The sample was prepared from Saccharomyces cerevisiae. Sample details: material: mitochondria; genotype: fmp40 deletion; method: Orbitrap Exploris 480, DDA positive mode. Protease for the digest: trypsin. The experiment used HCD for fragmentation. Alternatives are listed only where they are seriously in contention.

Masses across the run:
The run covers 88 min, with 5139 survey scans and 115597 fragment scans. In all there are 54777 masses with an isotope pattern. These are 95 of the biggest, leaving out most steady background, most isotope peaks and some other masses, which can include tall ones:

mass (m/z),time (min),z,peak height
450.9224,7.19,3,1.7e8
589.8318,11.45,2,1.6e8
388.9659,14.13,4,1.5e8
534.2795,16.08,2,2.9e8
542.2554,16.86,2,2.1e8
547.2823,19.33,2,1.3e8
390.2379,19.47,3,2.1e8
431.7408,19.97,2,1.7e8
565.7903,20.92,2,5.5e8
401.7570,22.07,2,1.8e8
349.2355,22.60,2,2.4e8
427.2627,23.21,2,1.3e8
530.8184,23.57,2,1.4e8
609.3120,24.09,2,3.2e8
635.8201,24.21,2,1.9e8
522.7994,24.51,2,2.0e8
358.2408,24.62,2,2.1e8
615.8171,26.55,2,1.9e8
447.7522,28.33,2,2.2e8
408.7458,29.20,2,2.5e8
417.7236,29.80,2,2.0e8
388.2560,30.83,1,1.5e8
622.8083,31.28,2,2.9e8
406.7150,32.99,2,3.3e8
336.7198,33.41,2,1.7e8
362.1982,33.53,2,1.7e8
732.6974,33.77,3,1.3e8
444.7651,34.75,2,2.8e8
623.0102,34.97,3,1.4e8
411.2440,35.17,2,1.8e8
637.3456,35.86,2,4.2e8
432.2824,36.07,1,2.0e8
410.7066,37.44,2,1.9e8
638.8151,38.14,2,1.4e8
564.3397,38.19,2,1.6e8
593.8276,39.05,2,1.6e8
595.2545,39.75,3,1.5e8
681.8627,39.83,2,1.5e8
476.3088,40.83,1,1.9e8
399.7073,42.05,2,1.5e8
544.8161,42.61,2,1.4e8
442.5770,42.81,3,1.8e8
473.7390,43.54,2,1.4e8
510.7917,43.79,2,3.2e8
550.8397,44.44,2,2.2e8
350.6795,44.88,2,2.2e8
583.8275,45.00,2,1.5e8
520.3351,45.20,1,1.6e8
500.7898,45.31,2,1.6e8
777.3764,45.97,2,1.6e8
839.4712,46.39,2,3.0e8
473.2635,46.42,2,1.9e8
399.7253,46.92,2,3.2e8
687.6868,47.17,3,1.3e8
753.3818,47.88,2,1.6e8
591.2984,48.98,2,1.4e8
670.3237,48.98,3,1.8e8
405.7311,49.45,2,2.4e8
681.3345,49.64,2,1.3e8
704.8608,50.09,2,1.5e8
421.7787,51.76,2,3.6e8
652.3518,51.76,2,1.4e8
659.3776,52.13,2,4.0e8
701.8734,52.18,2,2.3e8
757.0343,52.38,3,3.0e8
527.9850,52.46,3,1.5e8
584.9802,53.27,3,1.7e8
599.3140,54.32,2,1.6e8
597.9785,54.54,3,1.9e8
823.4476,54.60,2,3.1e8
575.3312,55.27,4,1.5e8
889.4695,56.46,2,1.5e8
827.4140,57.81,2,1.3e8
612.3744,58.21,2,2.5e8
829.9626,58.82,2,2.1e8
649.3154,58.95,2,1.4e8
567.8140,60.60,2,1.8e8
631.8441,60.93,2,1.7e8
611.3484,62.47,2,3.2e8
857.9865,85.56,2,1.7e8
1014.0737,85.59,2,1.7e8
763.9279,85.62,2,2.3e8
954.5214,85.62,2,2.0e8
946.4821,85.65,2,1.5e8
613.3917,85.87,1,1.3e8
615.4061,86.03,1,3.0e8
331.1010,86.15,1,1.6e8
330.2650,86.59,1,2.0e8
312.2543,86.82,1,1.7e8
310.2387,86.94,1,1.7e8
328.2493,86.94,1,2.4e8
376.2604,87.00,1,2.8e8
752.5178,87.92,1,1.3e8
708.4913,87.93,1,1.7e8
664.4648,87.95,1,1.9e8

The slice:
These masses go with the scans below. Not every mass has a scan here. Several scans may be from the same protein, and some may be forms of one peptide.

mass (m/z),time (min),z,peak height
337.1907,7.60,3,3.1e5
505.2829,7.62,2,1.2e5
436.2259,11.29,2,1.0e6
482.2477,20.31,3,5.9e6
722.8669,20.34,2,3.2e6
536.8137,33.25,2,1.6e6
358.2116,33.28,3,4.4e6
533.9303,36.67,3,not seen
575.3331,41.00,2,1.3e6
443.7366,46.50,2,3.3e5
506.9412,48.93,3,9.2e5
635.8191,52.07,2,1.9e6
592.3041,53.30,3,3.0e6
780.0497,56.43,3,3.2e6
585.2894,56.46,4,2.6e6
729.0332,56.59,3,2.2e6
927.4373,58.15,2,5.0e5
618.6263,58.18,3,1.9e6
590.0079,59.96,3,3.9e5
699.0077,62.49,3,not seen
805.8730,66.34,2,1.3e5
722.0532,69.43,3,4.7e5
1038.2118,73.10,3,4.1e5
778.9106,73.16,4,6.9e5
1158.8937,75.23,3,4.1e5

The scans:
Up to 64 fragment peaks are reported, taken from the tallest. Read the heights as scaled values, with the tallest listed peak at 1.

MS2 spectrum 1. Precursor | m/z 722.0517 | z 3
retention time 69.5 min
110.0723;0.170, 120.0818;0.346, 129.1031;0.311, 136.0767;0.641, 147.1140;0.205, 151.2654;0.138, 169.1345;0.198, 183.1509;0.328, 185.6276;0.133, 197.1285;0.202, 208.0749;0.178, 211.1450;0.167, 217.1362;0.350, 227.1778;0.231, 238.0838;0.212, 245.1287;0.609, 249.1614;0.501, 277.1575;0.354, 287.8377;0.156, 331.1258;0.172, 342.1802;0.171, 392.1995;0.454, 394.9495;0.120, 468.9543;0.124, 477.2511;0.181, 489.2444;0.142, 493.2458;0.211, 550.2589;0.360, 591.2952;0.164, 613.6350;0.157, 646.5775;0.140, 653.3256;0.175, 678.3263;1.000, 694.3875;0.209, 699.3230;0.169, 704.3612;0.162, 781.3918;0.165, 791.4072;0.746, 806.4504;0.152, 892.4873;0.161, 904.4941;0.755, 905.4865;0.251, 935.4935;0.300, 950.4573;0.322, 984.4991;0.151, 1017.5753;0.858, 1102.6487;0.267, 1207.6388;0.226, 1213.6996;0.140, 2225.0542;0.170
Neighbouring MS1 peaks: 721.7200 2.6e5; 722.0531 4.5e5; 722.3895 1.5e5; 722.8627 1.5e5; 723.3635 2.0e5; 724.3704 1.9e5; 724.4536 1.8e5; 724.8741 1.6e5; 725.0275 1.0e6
Fragment ions: {"y5": 550.2589, "y6": 678.3263, "y7": 791.4072, "y8": 904.4941, "y9": 1017.5753, "y11": 1213.6996, "b2": 277.1575, "b8": 950.4573, "y2-NH3": 245.1287, "y17-NH3++": 935.4935, "b4-H2O": 489.2444, "a2": 249.1614, "internal PV-CO": 169.1345, "internal PV": 197.1285, "internal IL": 227.1778, "internal SEN": 331.1258, "Y immonium": 136.0767}
Best candidate: YLETISENPVILLQNSSSR isolated at M+1
Confidence: 90%
Protein: Meiotic sister-chromatid recombination protein 6, mitochondrial (MSC6, Q08818)

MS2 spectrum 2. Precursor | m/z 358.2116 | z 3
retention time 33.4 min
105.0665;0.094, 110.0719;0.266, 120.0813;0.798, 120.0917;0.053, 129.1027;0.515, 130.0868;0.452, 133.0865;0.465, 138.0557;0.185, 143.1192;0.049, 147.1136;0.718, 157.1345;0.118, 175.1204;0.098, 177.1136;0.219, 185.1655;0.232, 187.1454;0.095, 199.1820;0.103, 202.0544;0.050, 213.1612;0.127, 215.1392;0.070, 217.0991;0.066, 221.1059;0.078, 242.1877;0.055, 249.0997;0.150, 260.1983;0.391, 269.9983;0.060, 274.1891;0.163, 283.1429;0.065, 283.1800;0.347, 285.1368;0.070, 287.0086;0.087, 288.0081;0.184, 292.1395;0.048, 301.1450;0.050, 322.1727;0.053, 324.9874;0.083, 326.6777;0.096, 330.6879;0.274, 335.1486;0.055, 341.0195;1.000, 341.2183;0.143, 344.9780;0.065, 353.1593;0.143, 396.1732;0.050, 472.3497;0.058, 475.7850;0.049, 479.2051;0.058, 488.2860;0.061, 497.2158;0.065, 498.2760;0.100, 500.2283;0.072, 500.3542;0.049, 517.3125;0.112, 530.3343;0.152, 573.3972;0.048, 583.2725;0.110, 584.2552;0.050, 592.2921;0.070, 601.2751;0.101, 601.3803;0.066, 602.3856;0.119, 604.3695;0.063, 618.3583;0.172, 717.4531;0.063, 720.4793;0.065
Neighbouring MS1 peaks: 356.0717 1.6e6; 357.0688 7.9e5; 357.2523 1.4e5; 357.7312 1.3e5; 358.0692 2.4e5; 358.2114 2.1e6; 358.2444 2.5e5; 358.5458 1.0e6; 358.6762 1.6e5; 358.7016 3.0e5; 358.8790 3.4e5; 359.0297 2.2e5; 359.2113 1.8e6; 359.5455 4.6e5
Fragment ions: {"y1": 147.1136, "y2": 260.1983, "y4": 472.3497, "y5": 573.3972, "y6": 720.4793, "b3": 353.1593, "b4": 500.2283, "b5": 601.2751, "b5++": 301.1450, "y1-H2O": 129.1027, "y1-NH3": 130.0868, "y2-H2O": 242.1877, "b3-H2O": 335.1486, "b5-H2O": 583.2725, "b5-NH3": 584.2552, "b5-H2O++": 292.1395, "H immonium": 110.0719, "F immonium": 120.0813}
Best candidate: SQHFTIVLK
Confidence: 99%
Protein: Meiotic sister-chromatid recombination protein 6, mitochondrial (MSC6, Q08818)

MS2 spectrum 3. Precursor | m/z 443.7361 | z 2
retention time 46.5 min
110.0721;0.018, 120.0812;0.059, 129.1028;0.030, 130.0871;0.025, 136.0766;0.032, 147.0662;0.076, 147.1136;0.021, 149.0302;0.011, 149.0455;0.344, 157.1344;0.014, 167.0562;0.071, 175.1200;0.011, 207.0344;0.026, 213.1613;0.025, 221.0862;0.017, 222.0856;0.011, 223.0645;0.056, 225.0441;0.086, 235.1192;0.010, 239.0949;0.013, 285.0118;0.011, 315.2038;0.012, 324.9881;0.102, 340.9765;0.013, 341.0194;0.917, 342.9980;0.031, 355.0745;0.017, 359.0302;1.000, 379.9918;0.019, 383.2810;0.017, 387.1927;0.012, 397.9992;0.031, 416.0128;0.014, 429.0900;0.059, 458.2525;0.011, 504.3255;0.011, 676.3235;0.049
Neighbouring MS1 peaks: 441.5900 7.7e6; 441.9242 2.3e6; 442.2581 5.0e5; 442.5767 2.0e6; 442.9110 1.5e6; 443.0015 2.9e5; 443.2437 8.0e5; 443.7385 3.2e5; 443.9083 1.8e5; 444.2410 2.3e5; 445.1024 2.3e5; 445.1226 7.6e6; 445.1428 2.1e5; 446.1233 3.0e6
Fragment ions: {"y1": 175.1200, "y3": 458.2525, "y5": 676.3235, "y6++": 387.1927}
Best candidate: LPSMWPR
Confidence: 90%
Protein: Maintenance of mitochondrial morphology protein 1 (MMM1, P41800)

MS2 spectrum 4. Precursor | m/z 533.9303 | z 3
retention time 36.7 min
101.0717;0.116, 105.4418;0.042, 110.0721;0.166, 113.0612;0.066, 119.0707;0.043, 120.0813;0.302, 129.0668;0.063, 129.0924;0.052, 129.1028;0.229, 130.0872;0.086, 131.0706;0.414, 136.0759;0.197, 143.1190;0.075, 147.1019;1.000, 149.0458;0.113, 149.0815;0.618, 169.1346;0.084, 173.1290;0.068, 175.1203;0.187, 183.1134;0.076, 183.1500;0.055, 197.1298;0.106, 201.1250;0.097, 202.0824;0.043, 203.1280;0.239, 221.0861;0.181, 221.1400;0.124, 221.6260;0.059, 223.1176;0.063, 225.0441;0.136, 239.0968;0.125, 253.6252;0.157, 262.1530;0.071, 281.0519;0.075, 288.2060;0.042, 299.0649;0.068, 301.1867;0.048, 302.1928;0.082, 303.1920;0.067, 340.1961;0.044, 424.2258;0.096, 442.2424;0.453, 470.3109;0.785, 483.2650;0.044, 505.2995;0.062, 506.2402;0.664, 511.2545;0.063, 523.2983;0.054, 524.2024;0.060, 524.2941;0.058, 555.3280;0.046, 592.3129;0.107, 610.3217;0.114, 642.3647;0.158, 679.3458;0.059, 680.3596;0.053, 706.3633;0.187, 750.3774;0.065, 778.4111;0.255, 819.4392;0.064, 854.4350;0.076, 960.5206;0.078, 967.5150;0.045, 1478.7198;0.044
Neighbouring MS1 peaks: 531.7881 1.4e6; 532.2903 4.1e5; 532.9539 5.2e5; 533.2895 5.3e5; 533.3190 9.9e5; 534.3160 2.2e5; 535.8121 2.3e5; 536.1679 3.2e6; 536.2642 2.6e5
Fragment ions: -
Best candidate: none found

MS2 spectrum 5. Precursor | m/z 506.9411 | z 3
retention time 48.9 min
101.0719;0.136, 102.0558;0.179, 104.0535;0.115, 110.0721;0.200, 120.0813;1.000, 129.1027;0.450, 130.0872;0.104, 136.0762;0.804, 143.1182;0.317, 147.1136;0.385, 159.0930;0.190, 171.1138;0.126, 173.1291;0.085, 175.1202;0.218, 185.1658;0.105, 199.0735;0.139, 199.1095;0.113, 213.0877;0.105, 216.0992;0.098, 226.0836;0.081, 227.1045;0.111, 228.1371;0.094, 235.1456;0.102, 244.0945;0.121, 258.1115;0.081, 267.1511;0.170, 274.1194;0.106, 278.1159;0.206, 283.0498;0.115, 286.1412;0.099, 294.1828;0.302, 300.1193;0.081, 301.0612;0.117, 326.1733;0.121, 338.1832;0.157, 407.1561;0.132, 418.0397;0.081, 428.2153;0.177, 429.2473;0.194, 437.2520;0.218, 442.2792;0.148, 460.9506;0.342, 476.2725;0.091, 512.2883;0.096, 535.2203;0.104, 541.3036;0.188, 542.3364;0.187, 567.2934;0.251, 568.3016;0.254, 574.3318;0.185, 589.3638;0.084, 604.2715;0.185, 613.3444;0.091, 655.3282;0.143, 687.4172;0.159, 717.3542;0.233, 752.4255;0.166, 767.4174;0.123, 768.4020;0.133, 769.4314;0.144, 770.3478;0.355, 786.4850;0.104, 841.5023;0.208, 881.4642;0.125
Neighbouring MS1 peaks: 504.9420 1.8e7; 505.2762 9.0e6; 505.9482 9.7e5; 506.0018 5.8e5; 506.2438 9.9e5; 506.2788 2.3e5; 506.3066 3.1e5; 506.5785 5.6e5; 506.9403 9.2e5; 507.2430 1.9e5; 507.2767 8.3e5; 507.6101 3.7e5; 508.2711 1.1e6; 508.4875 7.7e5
Fragment ions: {"y1": 147.1136, "y4": 476.2725, "y5": 589.3638, "y6": 752.4255, "y7": 881.4642, "b4": 428.2153, "b5": 541.3036, "y1-H2O": 129.1027, "y1-NH3": 130.0872, "b2-NH3": 199.1095, "E immonium": 102.0558, "Y immonium": 136.0762}
Best candidate: KSPDLPEYLDTIK
Confidence: 99%
Protein: Maintenance of mitochondrial morphology protein 1 (MMM1, P41800)

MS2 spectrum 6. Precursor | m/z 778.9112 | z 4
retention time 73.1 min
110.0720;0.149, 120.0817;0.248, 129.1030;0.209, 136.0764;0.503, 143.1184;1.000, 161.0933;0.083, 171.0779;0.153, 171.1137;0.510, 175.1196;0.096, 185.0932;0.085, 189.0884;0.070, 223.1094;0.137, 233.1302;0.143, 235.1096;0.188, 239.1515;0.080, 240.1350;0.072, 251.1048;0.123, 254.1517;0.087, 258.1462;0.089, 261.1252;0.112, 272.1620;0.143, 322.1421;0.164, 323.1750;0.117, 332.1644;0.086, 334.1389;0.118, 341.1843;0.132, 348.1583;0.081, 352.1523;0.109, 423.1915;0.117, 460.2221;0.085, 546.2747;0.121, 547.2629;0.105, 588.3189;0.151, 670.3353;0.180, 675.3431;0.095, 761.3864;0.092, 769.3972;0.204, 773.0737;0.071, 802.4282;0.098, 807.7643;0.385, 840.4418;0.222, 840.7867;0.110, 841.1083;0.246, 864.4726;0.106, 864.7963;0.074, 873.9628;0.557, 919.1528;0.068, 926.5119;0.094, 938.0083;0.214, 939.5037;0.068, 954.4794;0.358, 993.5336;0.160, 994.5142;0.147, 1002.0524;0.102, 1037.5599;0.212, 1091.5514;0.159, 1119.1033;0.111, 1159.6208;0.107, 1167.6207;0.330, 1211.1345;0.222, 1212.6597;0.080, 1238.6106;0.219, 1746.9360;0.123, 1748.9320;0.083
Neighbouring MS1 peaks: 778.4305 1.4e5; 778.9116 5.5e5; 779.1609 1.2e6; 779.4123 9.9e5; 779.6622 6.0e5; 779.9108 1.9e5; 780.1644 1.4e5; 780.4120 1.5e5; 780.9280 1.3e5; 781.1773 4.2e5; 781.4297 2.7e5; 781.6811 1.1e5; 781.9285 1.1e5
Fragment ions: {"y1": 175.1196, "y5": 670.3353, "y6": 769.3972, "y7": 840.4418, "y8": 954.4794, "y9": 1091.5514, "y9++": 546.2747, "y15": 1746.9360, "y15++": 873.9628, "y17++": 1002.0524, "y18++": 1037.5599, "y19++": 1119.1033, "y20++": 1167.6207, "y21++": 1211.1345, "y21+++": 807.7643, "y22+++": 840.7867, "y23+++": 864.4726, "b2": 171.1137, "b3": 272.1620, "b12": 1238.6106, "b18++": 938.0083, "y17-NH3++": 993.5336, "b3-H2O": 254.1517, "b4-H2O": 341.1843, "b8-H2O": 761.3864, "b13-NH3++": 675.3431, "a2": 143.1184, "internal TS-CO": 161.0933, "internal TS-H2O": 171.0779, "internal SP": 185.0932, "internal TS": 189.0884, "internal SY-CO": 223.1094, "internal PY-CO": 233.1302, "internal YA": 235.1096, "internal AVS-H2O": 240.1350, "internal SY": 251.1048, "internal AVS": 258.1462, "internal PY": 261.1252, "internal SYA": 322.1421, "internal PYA": 332.1644, "internal SPY": 348.1583, "internal TSY": 352.1523, "internal TSYA": 423.1915, "internal PYAQ": 460.2221, "internal PYAQK": 588.3189, "H immonium": 110.0720, "F immonium": 120.0817, "Y immonium": 136.0764}
Best candidate: GITSYAVSPYAQKPLQGIFHNAVFNSFR
Confidence: 99%
Protein: Cytochrome b-c1 complex subunit 8, mitochondrial (QCR8, P08525)

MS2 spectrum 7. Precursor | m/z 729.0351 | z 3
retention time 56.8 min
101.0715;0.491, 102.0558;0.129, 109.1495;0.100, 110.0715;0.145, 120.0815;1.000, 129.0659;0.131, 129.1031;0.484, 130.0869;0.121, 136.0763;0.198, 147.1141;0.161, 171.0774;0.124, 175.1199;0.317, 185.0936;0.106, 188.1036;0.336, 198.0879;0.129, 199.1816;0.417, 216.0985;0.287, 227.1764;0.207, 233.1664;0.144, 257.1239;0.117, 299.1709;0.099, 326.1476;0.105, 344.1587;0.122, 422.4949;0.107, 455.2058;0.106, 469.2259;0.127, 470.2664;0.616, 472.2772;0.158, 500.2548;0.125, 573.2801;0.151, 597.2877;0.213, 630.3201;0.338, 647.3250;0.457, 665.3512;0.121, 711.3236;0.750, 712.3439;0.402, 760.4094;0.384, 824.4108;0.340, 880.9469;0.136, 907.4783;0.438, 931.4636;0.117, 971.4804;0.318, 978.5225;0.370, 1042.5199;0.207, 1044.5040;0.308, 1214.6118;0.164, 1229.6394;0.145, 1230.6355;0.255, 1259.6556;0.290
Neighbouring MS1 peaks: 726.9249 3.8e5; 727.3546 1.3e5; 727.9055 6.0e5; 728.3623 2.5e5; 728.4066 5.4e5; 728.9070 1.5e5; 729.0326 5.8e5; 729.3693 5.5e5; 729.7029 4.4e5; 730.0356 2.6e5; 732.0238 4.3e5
Fragment ions: {"y1": 175.1199, "y3": 469.2259, "y4": 597.2877, "y5": 711.3236, "y6": 824.4108, "y7": 971.4804, "y8": 1042.5199, "b2": 216.0985, "b3": 344.1587, "b9": 1044.5040, "b11": 1214.6118, "y5-CH4SO": 647.3250, "y6-CH4SO": 760.4094, "y7-CH4SO": 907.4783, "y8-CH4SO": 978.5225, "b2-H2O": 198.0879, "b3-H2O": 326.1476, "a2": 188.1036, "Q immonium": 101.0715, "E immonium": 102.0558, "F immonium": 120.0815}
Best candidate: NTQQLSDKEVAFINQFM(+15.99)R
Confidence: 99%
Protein: Meiotic sister-chromatid recombination protein 6, mitochondrial (MSC6, Q08818)

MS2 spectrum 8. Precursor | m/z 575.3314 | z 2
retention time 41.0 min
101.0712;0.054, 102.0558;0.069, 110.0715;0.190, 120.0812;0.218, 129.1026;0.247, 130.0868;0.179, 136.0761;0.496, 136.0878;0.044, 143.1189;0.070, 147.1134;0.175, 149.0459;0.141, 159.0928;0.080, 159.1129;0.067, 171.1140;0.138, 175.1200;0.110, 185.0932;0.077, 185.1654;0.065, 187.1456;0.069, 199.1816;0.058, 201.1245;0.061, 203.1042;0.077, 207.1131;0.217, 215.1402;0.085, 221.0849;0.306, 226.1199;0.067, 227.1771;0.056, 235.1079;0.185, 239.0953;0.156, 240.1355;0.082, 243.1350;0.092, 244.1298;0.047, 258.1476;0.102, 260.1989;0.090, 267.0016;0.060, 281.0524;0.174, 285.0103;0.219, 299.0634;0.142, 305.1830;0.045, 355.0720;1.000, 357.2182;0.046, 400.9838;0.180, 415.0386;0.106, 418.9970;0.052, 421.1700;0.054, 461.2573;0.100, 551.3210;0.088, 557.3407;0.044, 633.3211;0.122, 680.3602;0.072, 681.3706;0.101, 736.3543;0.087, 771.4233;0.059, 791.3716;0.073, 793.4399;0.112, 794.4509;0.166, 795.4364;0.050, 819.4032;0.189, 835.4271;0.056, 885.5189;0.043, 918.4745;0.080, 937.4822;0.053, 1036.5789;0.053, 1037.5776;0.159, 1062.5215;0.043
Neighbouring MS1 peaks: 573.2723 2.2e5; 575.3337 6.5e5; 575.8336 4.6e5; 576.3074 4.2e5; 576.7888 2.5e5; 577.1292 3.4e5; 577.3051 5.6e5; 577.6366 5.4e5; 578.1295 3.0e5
Fragment ions: {"y1": 147.1134, "y2": 260.1989, "y4": 551.3210, "y5": 680.3602, "y6": 793.4399, "y9": 1036.5789, "b2": 171.1140, "b3": 258.1476, "b4": 357.2182, "y1-H2O": 129.1026, "y1-NH3": 130.0868, "b3-H2O": 240.1355, "a2": 143.1189, "internal GSV-H2O": 226.1199, "internal GSV": 244.1298, "Q immonium": 101.0712, "E immonium": 102.0558, "Y immonium": 136.0761}
Best candidate: IGSVIEYQIK
Confidence: 99%
Protein: Maintenance of mitochondrial morphology protein 1 (MMM1, P41800)

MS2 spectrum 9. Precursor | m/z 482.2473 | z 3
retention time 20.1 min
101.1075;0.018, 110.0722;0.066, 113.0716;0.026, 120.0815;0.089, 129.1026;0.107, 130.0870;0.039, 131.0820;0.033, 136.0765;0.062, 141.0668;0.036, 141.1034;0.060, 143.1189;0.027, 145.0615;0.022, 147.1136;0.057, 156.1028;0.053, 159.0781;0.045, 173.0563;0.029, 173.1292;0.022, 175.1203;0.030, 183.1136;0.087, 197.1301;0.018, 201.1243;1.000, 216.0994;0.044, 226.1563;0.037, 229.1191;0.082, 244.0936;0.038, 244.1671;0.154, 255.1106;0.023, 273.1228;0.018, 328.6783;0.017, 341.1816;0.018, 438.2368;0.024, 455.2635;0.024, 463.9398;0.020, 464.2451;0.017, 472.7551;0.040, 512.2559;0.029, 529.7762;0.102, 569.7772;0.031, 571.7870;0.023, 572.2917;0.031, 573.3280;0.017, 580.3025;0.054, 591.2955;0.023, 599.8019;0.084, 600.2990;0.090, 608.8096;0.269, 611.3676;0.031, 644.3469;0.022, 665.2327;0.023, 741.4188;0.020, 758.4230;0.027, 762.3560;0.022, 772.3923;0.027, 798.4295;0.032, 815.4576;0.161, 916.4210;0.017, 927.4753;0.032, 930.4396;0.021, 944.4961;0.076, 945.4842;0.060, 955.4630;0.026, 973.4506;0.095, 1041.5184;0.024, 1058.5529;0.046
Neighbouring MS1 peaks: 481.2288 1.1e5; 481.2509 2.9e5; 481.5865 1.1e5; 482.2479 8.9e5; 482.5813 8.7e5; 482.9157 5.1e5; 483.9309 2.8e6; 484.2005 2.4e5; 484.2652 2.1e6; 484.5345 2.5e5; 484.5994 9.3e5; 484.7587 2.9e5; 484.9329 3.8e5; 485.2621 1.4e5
Fragment ions: {"y1": 147.1136, "y2": 244.1671, "y4": 455.2635, "y5": 611.3676, "y7": 815.4576, "y8": 944.4961, "y8++": 472.7551, "y9": 1058.5529, "y9++": 529.7762, "y10++": 580.3025, "y11++": 608.8096, "b2": 229.1191, "y1-H2O": 129.1026, "y1-NH3": 130.0870, "y2-H2O": 226.1563, "y3-NH3": 341.1816, "y4-NH3": 438.2368, "y6-NH3": 741.4188, "y7-NH3": 798.4295, "y8-NH3": 927.4753, "y8-NH3++": 464.2451, "y9-NH3": 1041.5184, "y10-NH3++": 571.7870, "y11-H2O++": 599.8019, "y11-NH3++": 600.2990, "b9-NH3": 973.4506, "a2": 201.1243, "internal GT-CO": 131.0820, "internal GT-H2O": 141.0668, "internal GT": 159.0781, "internal TN": 216.0994, "internal NE": 244.0936, "internal GTN-H2O": 255.1106, "internal GTN": 273.1228, "K immonium": 101.1075, "F immonium": 120.0815, "y10-NH3++ M+1": 572.2917}
Best candidate: DLGTNEGFRPNPK
Confidence: 99%
Protein: Meiotic sister-chromatid recombination protein 6, mitochondrial (MSC6, Q08818)

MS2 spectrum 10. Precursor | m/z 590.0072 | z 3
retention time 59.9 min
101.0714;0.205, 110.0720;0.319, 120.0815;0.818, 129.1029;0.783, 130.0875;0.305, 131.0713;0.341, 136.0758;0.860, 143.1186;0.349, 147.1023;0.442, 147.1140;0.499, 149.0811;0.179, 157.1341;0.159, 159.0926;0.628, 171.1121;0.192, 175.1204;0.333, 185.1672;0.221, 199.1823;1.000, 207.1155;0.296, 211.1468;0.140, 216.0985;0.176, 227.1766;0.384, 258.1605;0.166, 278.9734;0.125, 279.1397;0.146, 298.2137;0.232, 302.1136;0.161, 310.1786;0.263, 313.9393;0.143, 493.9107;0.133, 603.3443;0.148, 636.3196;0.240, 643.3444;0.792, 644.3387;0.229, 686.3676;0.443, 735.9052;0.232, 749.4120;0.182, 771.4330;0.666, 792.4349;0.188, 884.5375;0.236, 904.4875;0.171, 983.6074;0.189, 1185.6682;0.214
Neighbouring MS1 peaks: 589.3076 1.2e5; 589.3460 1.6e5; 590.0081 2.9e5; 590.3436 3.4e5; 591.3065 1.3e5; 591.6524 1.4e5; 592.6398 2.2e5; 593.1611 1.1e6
Fragment ions: {"y1": 147.1140, "y6": 643.3444, "y7": 771.4330, "y8": 884.5375, "y9": 983.6074, "y11": 1185.6682, "y12++": 686.3676, "y13++": 735.9052, "b2": 227.1766, "b3": 298.2137, "y1-H2O": 129.1029, "y1-NH3": 130.0875, "b11-NH3++": 603.3443, "a2": 199.1823, "internal AV-CO": 143.1186, "internal AV": 171.1121, "internal WN(+0.98)": 302.1136, "W immonium": 159.0926}
Best candidate: ILAVWN(+0.98)SVIKPGDNIK
Confidence: 95%
Protein: Meiotic sister-chromatid recombination protein 6, mitochondrial (MSC6, Q08818)

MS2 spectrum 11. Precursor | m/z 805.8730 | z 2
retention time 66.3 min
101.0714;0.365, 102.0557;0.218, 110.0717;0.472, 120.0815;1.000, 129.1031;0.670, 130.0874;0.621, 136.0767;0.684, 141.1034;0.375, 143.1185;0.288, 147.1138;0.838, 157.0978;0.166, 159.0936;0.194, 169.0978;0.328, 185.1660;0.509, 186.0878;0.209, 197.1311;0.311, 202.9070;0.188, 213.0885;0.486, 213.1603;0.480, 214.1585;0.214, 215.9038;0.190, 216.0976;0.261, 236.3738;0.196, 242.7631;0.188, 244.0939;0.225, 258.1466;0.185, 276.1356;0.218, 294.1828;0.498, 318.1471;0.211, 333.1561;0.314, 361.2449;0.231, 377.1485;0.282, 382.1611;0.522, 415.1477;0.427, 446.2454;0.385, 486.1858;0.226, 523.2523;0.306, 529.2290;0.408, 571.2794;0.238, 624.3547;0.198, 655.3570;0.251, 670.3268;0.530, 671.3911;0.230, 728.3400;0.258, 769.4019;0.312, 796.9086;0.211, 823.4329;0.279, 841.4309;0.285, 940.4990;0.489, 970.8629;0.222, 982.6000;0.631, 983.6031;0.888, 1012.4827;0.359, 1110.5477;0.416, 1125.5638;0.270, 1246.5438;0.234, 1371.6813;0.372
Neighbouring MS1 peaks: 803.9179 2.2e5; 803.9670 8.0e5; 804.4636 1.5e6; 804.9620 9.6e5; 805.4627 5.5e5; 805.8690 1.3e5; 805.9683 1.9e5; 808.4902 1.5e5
Fragment ions: {"y1": 147.1138, "y2": 294.1828, "y4": 523.2523, "y5": 670.3268, "y6": 769.4019, "y8": 1012.4827, "y9": 1125.5638, "b2": 169.0978, "b5": 486.1858, "y1-H2O": 129.1031, "y1-NH3": 130.0874, "a2": 141.1034, "internal FND": 377.1485, "internal PDSD": 415.1477, "E immonium": 102.0557, "F immonium": 120.0815}
Best candidate: APDSDINEVFNDFK
Confidence: 99%
Protein: Meiotic sister-chromatid recombination protein 6, mitochondrial (MSC6, Q08818)

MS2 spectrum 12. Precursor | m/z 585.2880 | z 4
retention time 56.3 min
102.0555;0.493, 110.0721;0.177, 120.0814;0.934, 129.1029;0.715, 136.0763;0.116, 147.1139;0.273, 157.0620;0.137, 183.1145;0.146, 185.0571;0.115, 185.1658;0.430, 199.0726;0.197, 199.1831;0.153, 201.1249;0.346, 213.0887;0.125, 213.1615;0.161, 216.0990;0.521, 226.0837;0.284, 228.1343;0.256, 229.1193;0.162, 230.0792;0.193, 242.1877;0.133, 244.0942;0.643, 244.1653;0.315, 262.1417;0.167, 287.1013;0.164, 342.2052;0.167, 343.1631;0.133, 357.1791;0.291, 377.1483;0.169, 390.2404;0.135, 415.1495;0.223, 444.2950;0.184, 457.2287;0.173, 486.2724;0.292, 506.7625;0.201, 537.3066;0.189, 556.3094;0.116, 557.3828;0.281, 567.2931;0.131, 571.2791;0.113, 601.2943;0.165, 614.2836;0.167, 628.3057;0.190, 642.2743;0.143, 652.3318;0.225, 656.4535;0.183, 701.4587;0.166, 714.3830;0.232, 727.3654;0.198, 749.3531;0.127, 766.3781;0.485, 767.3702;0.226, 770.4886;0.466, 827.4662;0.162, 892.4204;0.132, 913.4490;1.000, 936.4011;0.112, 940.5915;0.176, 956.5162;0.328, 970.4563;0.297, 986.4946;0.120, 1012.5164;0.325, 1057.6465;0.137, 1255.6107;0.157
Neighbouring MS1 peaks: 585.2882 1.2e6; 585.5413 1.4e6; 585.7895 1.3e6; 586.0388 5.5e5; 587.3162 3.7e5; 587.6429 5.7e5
Fragment ions: {"y1": 147.1139, "y2": 262.1417, "y3": 390.2404, "y4": 537.3066, "y5": 652.3318, "y6": 766.3781, "y7": 913.4490, "y7++": 457.2287, "y8": 1012.5164, "y8++": 506.7625, "y9++": 571.2791, "y10": 1255.6107, "y10++": 628.3057, "b2": 244.0942, "b3": 357.1791, "b5": 556.3094, "b9": 970.4563, "y1-H2O": 129.1029, "y6-NH3": 749.3531, "b2-H2O": 226.0837, "b16-H2O++": 892.4204, "a2": 216.0990, "internal DI-CO": 201.1249, "internal PD": 213.0887, "internal IN": 228.1343, "internal DI": 229.1193, "internal ND": 230.0792, "internal LK": 242.1877, "internal DIN": 343.1631, "internal FND": 377.1483, "internal PDSD": 415.1495, "internal PDSDIN": 642.2743, "E immonium": 102.0555, "F immonium": 120.0814}
Best candidate: NELKAPDSDINEVFNDFKDK
Confidence: 99%
Protein: Meiotic sister-chromatid recombination protein 6, mitochondrial (MSC6, Q08818)

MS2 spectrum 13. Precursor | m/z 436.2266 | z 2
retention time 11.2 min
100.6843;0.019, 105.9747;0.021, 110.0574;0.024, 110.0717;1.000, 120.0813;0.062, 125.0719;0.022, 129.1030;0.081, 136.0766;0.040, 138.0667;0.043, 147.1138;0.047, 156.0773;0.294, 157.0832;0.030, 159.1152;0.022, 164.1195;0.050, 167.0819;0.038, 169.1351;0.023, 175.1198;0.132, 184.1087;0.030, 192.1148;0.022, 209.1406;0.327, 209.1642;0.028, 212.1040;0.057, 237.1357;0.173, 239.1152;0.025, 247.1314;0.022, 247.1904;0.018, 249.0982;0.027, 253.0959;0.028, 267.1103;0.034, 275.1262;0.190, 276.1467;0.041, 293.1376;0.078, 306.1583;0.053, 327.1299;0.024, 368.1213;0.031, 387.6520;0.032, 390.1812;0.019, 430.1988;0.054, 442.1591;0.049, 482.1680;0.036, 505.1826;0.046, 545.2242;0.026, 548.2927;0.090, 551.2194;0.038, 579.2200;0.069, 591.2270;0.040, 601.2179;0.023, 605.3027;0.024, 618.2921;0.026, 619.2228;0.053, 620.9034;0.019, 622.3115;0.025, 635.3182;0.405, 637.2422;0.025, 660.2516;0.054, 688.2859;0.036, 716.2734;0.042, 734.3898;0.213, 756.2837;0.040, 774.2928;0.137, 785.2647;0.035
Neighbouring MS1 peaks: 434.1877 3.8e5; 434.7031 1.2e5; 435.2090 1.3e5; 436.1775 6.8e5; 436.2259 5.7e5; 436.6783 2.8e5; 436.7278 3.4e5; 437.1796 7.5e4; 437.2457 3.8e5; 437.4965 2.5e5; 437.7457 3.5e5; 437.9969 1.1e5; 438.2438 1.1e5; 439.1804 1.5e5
Fragment ions: {"y1": 175.1198, "y5": 635.3182, "y6": 734.3898, "b2": 237.1357, "y5-NH3": 618.2921, "b3-H2O": 306.1583, "a2": 209.1406, "H immonium": 110.0717, "F immonium": 120.0813}
Best candidate: HVSPFER
Confidence: 90%
Protein: Meiotic sister-chromatid recombination protein 6, mitochondrial (MSC6, Q08818)

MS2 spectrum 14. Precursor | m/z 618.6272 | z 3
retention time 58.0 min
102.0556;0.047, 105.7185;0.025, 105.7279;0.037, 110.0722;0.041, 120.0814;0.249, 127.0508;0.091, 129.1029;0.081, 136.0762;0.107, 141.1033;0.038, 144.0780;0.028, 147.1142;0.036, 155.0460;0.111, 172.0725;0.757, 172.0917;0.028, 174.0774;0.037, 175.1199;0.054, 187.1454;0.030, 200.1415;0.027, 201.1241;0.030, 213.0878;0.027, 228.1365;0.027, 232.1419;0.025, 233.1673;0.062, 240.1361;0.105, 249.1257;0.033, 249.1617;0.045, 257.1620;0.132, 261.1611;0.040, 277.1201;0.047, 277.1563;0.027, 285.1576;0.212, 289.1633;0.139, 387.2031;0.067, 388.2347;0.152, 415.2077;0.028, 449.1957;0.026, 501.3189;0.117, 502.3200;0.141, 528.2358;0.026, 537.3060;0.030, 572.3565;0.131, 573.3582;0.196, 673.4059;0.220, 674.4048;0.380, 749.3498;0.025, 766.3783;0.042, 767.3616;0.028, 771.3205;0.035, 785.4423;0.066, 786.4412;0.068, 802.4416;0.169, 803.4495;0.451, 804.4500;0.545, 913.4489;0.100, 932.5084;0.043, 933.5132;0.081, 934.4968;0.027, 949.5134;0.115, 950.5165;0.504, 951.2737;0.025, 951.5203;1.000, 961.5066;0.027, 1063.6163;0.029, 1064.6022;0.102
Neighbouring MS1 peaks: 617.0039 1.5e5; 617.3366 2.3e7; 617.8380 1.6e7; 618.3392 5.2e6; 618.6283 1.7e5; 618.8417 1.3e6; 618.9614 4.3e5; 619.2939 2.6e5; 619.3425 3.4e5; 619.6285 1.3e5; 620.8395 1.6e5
Against scan 11, this peptide measures about 243.13 Da heavier. Recurring here: that scan's y1. Moved by the same mass: that scan's y2 to 537.3060 (y4 here), y4 to 766.3783 (y6 here), y5 to 913.4489 (y7 here).
Fragment ions: {"y1": 147.1142, "y4": 537.3060, "y6": 766.3783, "y7": 913.4489, "y1-H2O": 129.1029, "y6-NH3": 749.3498, "a2": 141.1033, "E immonium": 102.0556, "F immonium": 120.0814}
Best candidate: APDSDINEVFNDFKDK
Confidence: 90%
Protein: Meiotic sister-chromatid recombination protein 6, mitochondrial (MSC6, Q08818)
Likely co-fragmented peptide: GNIFETAIVGGR [z=2] - b2 172.0725, y1 175.1199, y2 232.1419, b3 285.1576, y3 289.1633, y8 802.4416, y9 949.5134

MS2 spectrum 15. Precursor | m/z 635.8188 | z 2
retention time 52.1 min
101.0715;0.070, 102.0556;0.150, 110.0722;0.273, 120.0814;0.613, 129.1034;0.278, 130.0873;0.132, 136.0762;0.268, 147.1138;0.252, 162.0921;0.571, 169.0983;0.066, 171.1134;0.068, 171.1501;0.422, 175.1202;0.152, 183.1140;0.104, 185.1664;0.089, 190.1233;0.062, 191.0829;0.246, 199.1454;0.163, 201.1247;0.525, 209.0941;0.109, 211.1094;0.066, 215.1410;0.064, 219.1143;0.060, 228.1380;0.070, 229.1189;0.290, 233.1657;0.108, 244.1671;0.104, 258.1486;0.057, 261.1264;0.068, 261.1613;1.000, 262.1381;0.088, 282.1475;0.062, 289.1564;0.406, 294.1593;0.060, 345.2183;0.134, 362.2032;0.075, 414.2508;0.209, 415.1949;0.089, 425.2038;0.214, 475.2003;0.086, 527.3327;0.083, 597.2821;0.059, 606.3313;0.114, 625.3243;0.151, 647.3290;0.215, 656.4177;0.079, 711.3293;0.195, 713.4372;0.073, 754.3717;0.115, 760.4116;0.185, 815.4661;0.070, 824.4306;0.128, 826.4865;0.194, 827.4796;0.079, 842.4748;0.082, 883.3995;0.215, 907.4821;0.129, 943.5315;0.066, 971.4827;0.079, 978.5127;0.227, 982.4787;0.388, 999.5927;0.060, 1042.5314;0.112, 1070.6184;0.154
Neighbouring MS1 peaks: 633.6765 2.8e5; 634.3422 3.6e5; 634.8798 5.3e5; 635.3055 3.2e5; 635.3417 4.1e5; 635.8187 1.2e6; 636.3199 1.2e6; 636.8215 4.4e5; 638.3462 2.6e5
Compared with scan 7, this peptide measures about 914.46 Da lighter. The peaks in common include scan 7's y1, y4, y5, y7 and y8.
Fragment ions: {"y1": 175.1202, "y4": 597.2821, "y5": 711.3293, "y7": 971.4827, "y8": 1042.5314, "b2": 229.1189, "y5-CH4SO": 647.3290, "y6-CH4SO": 760.4116, "y7-CH4SO": 907.4821, "b2-H2O": 211.1094, "b3-H2O": 282.1475, "a1": 102.0556, "a2": 201.1247, "Q immonium": 101.0715, "F immonium": 120.0814}
Best candidate: EVAFINQFM(+15.99)R
Confidence: 99%
Protein: Meiotic sister-chromatid recombination protein 6, mitochondrial (MSC6, Q08818)

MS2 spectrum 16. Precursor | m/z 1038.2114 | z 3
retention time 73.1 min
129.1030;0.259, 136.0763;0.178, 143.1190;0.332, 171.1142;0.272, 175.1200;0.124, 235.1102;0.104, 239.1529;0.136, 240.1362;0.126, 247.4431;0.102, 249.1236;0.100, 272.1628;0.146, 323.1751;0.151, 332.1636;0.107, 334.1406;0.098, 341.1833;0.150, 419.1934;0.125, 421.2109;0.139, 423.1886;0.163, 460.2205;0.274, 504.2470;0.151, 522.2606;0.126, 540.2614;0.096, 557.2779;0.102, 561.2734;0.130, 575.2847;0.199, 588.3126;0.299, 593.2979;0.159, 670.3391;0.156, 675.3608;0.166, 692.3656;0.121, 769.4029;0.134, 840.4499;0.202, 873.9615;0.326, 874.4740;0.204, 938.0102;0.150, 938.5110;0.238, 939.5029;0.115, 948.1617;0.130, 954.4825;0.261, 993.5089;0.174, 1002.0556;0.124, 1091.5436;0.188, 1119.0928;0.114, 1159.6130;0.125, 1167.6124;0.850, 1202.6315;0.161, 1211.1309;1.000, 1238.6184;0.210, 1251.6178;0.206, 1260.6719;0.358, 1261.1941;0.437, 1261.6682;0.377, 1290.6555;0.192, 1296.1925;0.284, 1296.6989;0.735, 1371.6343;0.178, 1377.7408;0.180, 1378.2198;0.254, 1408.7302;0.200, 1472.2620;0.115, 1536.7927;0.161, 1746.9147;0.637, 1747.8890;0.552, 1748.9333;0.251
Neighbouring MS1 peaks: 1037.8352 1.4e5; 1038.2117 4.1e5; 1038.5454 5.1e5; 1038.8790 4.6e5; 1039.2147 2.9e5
The same neutral mass as scan 6, at another charge and at about the same time. Shared peaks include that scan's y8, y9, y15, y15++, y17++, y19++, y20++ and y21++.
Fragment ions: {"y1": 175.1200, "y5": 670.3391, "y6": 769.4029, "y7": 840.4499, "y8": 954.4825, "y9": 1091.5436, "y12": 1408.7302, "y13": 1536.7927, "y15": 1746.9147, "y15++": 873.9615, "y17++": 1002.0556, "y19++": 1119.0928, "y20++": 1167.6124, "y21++": 1211.1309, "y22++": 1260.6719, "y23++": 1296.1925, "y24++": 1377.7408, "b2": 171.1142, "b3": 272.1628, "b5": 522.2606, "b6": 593.2979, "b7": 692.3656, "b12": 1238.6184, "b18++": 938.0102, "y21-NH3++": 1202.6315, "b4-H2O": 341.1833, "b5-H2O": 504.2470, "b6-H2O": 575.2847, "a2": 143.1190, "internal YA": 235.1102, "internal PYA": 332.1636, "internal SPYA": 419.1934, "internal SYAV": 421.2109, "internal TSYA": 423.1886, "internal PYAQ": 460.2205, "Y immonium": 136.0763, "b18++ M+1": 938.5110, "y23++ M+1": 1296.6989}
Best candidate: GITSYAVSPYAQKPLQGIFHNAVFNSFR
Confidence: 99%
Protein: Cytochrome b-c1 complex subunit 8, mitochondrial (QCR8, P08525)

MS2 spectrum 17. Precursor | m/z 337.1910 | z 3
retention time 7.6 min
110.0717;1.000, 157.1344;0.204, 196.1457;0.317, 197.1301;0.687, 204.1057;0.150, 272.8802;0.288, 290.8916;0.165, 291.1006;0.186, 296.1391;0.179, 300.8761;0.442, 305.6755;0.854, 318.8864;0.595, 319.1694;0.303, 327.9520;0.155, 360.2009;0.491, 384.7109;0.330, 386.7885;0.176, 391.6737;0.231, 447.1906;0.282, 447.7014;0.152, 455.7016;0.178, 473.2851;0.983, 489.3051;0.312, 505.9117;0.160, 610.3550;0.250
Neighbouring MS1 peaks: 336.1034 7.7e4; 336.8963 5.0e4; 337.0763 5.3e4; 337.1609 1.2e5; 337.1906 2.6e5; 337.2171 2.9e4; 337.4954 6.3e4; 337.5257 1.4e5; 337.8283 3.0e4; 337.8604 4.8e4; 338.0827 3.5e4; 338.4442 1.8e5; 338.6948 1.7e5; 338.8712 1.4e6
Fragment ions: {"y3": 360.2009, "y4": 473.2851, "y5++": 305.6755, "y7++": 384.7109, "H immonium": 110.0717}
Best candidate: QLGTHLNAR
Confidence: 98%
Protein: Meiotic sister-chromatid recombination protein 6, mitochondrial (MSC6, Q08818)

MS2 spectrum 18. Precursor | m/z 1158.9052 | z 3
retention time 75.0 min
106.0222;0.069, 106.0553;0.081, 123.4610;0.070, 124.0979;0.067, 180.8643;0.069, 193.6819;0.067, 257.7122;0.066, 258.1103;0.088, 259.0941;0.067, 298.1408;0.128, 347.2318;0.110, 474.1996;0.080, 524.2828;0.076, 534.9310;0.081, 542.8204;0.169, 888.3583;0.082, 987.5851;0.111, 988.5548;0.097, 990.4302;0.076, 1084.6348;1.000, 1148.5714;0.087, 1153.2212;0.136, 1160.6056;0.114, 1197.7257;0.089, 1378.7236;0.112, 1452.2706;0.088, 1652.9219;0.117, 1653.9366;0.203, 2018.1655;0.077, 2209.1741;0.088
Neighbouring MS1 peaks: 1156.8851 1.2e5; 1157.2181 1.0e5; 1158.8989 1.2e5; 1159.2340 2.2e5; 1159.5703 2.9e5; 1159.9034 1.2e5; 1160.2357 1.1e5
Fragment ions: {"y3": 347.2318, "y9": 987.5851, "y10": 1084.6348, "y10++": 542.8204, "y11": 1197.7257, "y16": 1652.9219, "b3-H2O": 298.1408, "precursor-NH3+++": 1153.2212, "internal EQ": 258.1103, "internal EE": 259.0941, "y16 M+1": 1653.9366}
Best candidate: VSEEQFNTFYYNHYPSDGVLPPTLDTLSIK
Confidence: 60%
Alternatives: anything else (40%)
Protein: Meiotic sister-chromatid recombination protein 6, mitochondrial (MSC6, Q08818), if the peptide is right

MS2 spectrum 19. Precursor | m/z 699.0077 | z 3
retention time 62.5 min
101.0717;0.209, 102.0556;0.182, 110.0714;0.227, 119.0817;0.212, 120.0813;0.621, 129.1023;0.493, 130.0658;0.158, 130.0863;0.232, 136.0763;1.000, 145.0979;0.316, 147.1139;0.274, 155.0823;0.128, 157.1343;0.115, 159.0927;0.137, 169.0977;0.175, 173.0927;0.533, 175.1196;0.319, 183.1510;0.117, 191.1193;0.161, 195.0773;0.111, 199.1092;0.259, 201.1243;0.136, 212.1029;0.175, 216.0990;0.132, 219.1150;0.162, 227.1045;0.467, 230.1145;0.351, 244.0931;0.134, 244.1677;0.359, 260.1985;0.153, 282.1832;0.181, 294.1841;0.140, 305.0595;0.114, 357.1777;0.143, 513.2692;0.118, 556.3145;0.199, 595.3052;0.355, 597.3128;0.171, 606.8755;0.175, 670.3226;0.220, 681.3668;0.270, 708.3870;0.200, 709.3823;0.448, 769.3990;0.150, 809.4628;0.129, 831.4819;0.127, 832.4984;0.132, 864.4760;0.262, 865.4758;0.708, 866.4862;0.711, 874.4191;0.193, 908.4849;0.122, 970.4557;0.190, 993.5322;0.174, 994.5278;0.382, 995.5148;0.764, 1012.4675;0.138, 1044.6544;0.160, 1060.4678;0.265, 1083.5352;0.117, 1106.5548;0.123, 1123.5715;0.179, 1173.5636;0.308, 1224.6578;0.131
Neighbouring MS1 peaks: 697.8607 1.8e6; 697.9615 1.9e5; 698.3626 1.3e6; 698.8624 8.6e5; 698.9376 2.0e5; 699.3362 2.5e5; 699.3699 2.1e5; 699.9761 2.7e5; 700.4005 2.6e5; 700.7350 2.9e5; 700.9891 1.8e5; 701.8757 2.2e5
Relative to scan 12, the neutral mass is about 243.12 Da lighter. The peaks in common include scan 12's b2, b3, b5, b9 and y1. Shifted by that mass: that scan's y4 to 294.1841 (y2 here), y7 to 670.3226 (y5 here), y8 to 769.3990 (y6 here), y10 to 1012.4675 (y8 here).
Fragment ions: {"y1": 147.1139, "y2": 294.1841, "y5": 670.3226, "y6": 769.3990, "y8": 1012.4675, "b2": 244.0931, "b3": 357.1777, "b5": 556.3145, "b9": 970.4557, "b10": 1083.5352, "y1-H2O": 129.1023, "y1-NH3": 130.0863, "a2": 216.0990, "E immonium": 102.0556, "F immonium": 120.0813}
Best candidate: NELKAPDSDINEVFNDFK
Confidence: 99%
Protein: Meiotic sister-chromatid recombination protein 6, mitochondrial (MSC6, Q08818)

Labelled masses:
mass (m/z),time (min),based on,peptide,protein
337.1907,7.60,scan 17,QLGTHLNAR,MSC6
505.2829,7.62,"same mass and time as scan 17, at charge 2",QLGTHLNAR,MSC6
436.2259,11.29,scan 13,HVSPFER,MSC6
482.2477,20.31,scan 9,DLGTNEGFRPNPK,MSC6
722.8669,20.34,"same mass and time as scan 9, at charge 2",DLGTNEGFRPNPK,MSC6
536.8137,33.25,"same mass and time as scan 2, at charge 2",SQHFTIVLK,MSC6
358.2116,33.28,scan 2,SQHFTIVLK,MSC6
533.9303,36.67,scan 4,not assigned,-
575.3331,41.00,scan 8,IGSVIEYQIK,MMM1
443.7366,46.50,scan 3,LPSMWPR,MMM1
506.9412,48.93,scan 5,KSPDLPEYLDTIK,MMM1
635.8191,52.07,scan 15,EVAFINQFM(+15.99)R,MSC6
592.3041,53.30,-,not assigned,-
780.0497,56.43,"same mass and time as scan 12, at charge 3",NELKAPDSDINEVFNDFKDK,MSC6
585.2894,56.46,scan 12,NELKAPDSDINEVFNDFKDK,MSC6
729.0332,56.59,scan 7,NTQQLSDKEVAFINQFM(+15.99)R,MSC6
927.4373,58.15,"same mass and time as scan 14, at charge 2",APDSDINEVFNDFKDK,MSC6
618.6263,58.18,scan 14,APDSDINEVFNDFKDK,MSC6
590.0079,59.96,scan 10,ILAVWN(+0.98)SVIKPGDNIK,MSC6
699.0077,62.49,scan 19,NELKAPDSDINEVFNDFK,MSC6
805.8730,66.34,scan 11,APDSDINEVFNDFK,MSC6
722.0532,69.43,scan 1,YLETISENPVILLQNSSSR isolated at M+1,MSC6
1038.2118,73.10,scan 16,GITSYAVSPYAQKPLQGIFHNAVFNSFR,QCR8
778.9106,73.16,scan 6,GITSYAVSPYAQKPLQGIFHNAVFNSFR,QCR8
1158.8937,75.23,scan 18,VSEEQFNTFYYNHYPSDGVLPPTLDTLSIK (uncertain),"MSC6, if the peptide is right"

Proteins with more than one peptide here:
- Scans 1, 2, 7, 9, 10, 11, 12, 13, 14, 15, 17 and 19: 12 peptides of Meiotic sister-chromatid recombination protein 6, mitochondrial (MSC6, Q08818). These scans cover residues 50-56, 66-85, 142-150, 168-186, 355-370, 538-546 and 644-674 of its 692 residues. Scan 18 may belong here too.
- Scans 3, 5 and 8: 3 peptides of Maintenance of mitochondrial morphology protein 1 (MMM1, P41800). These scans cover residues 233-245, 382-391 and 408-414 of its 426 residues.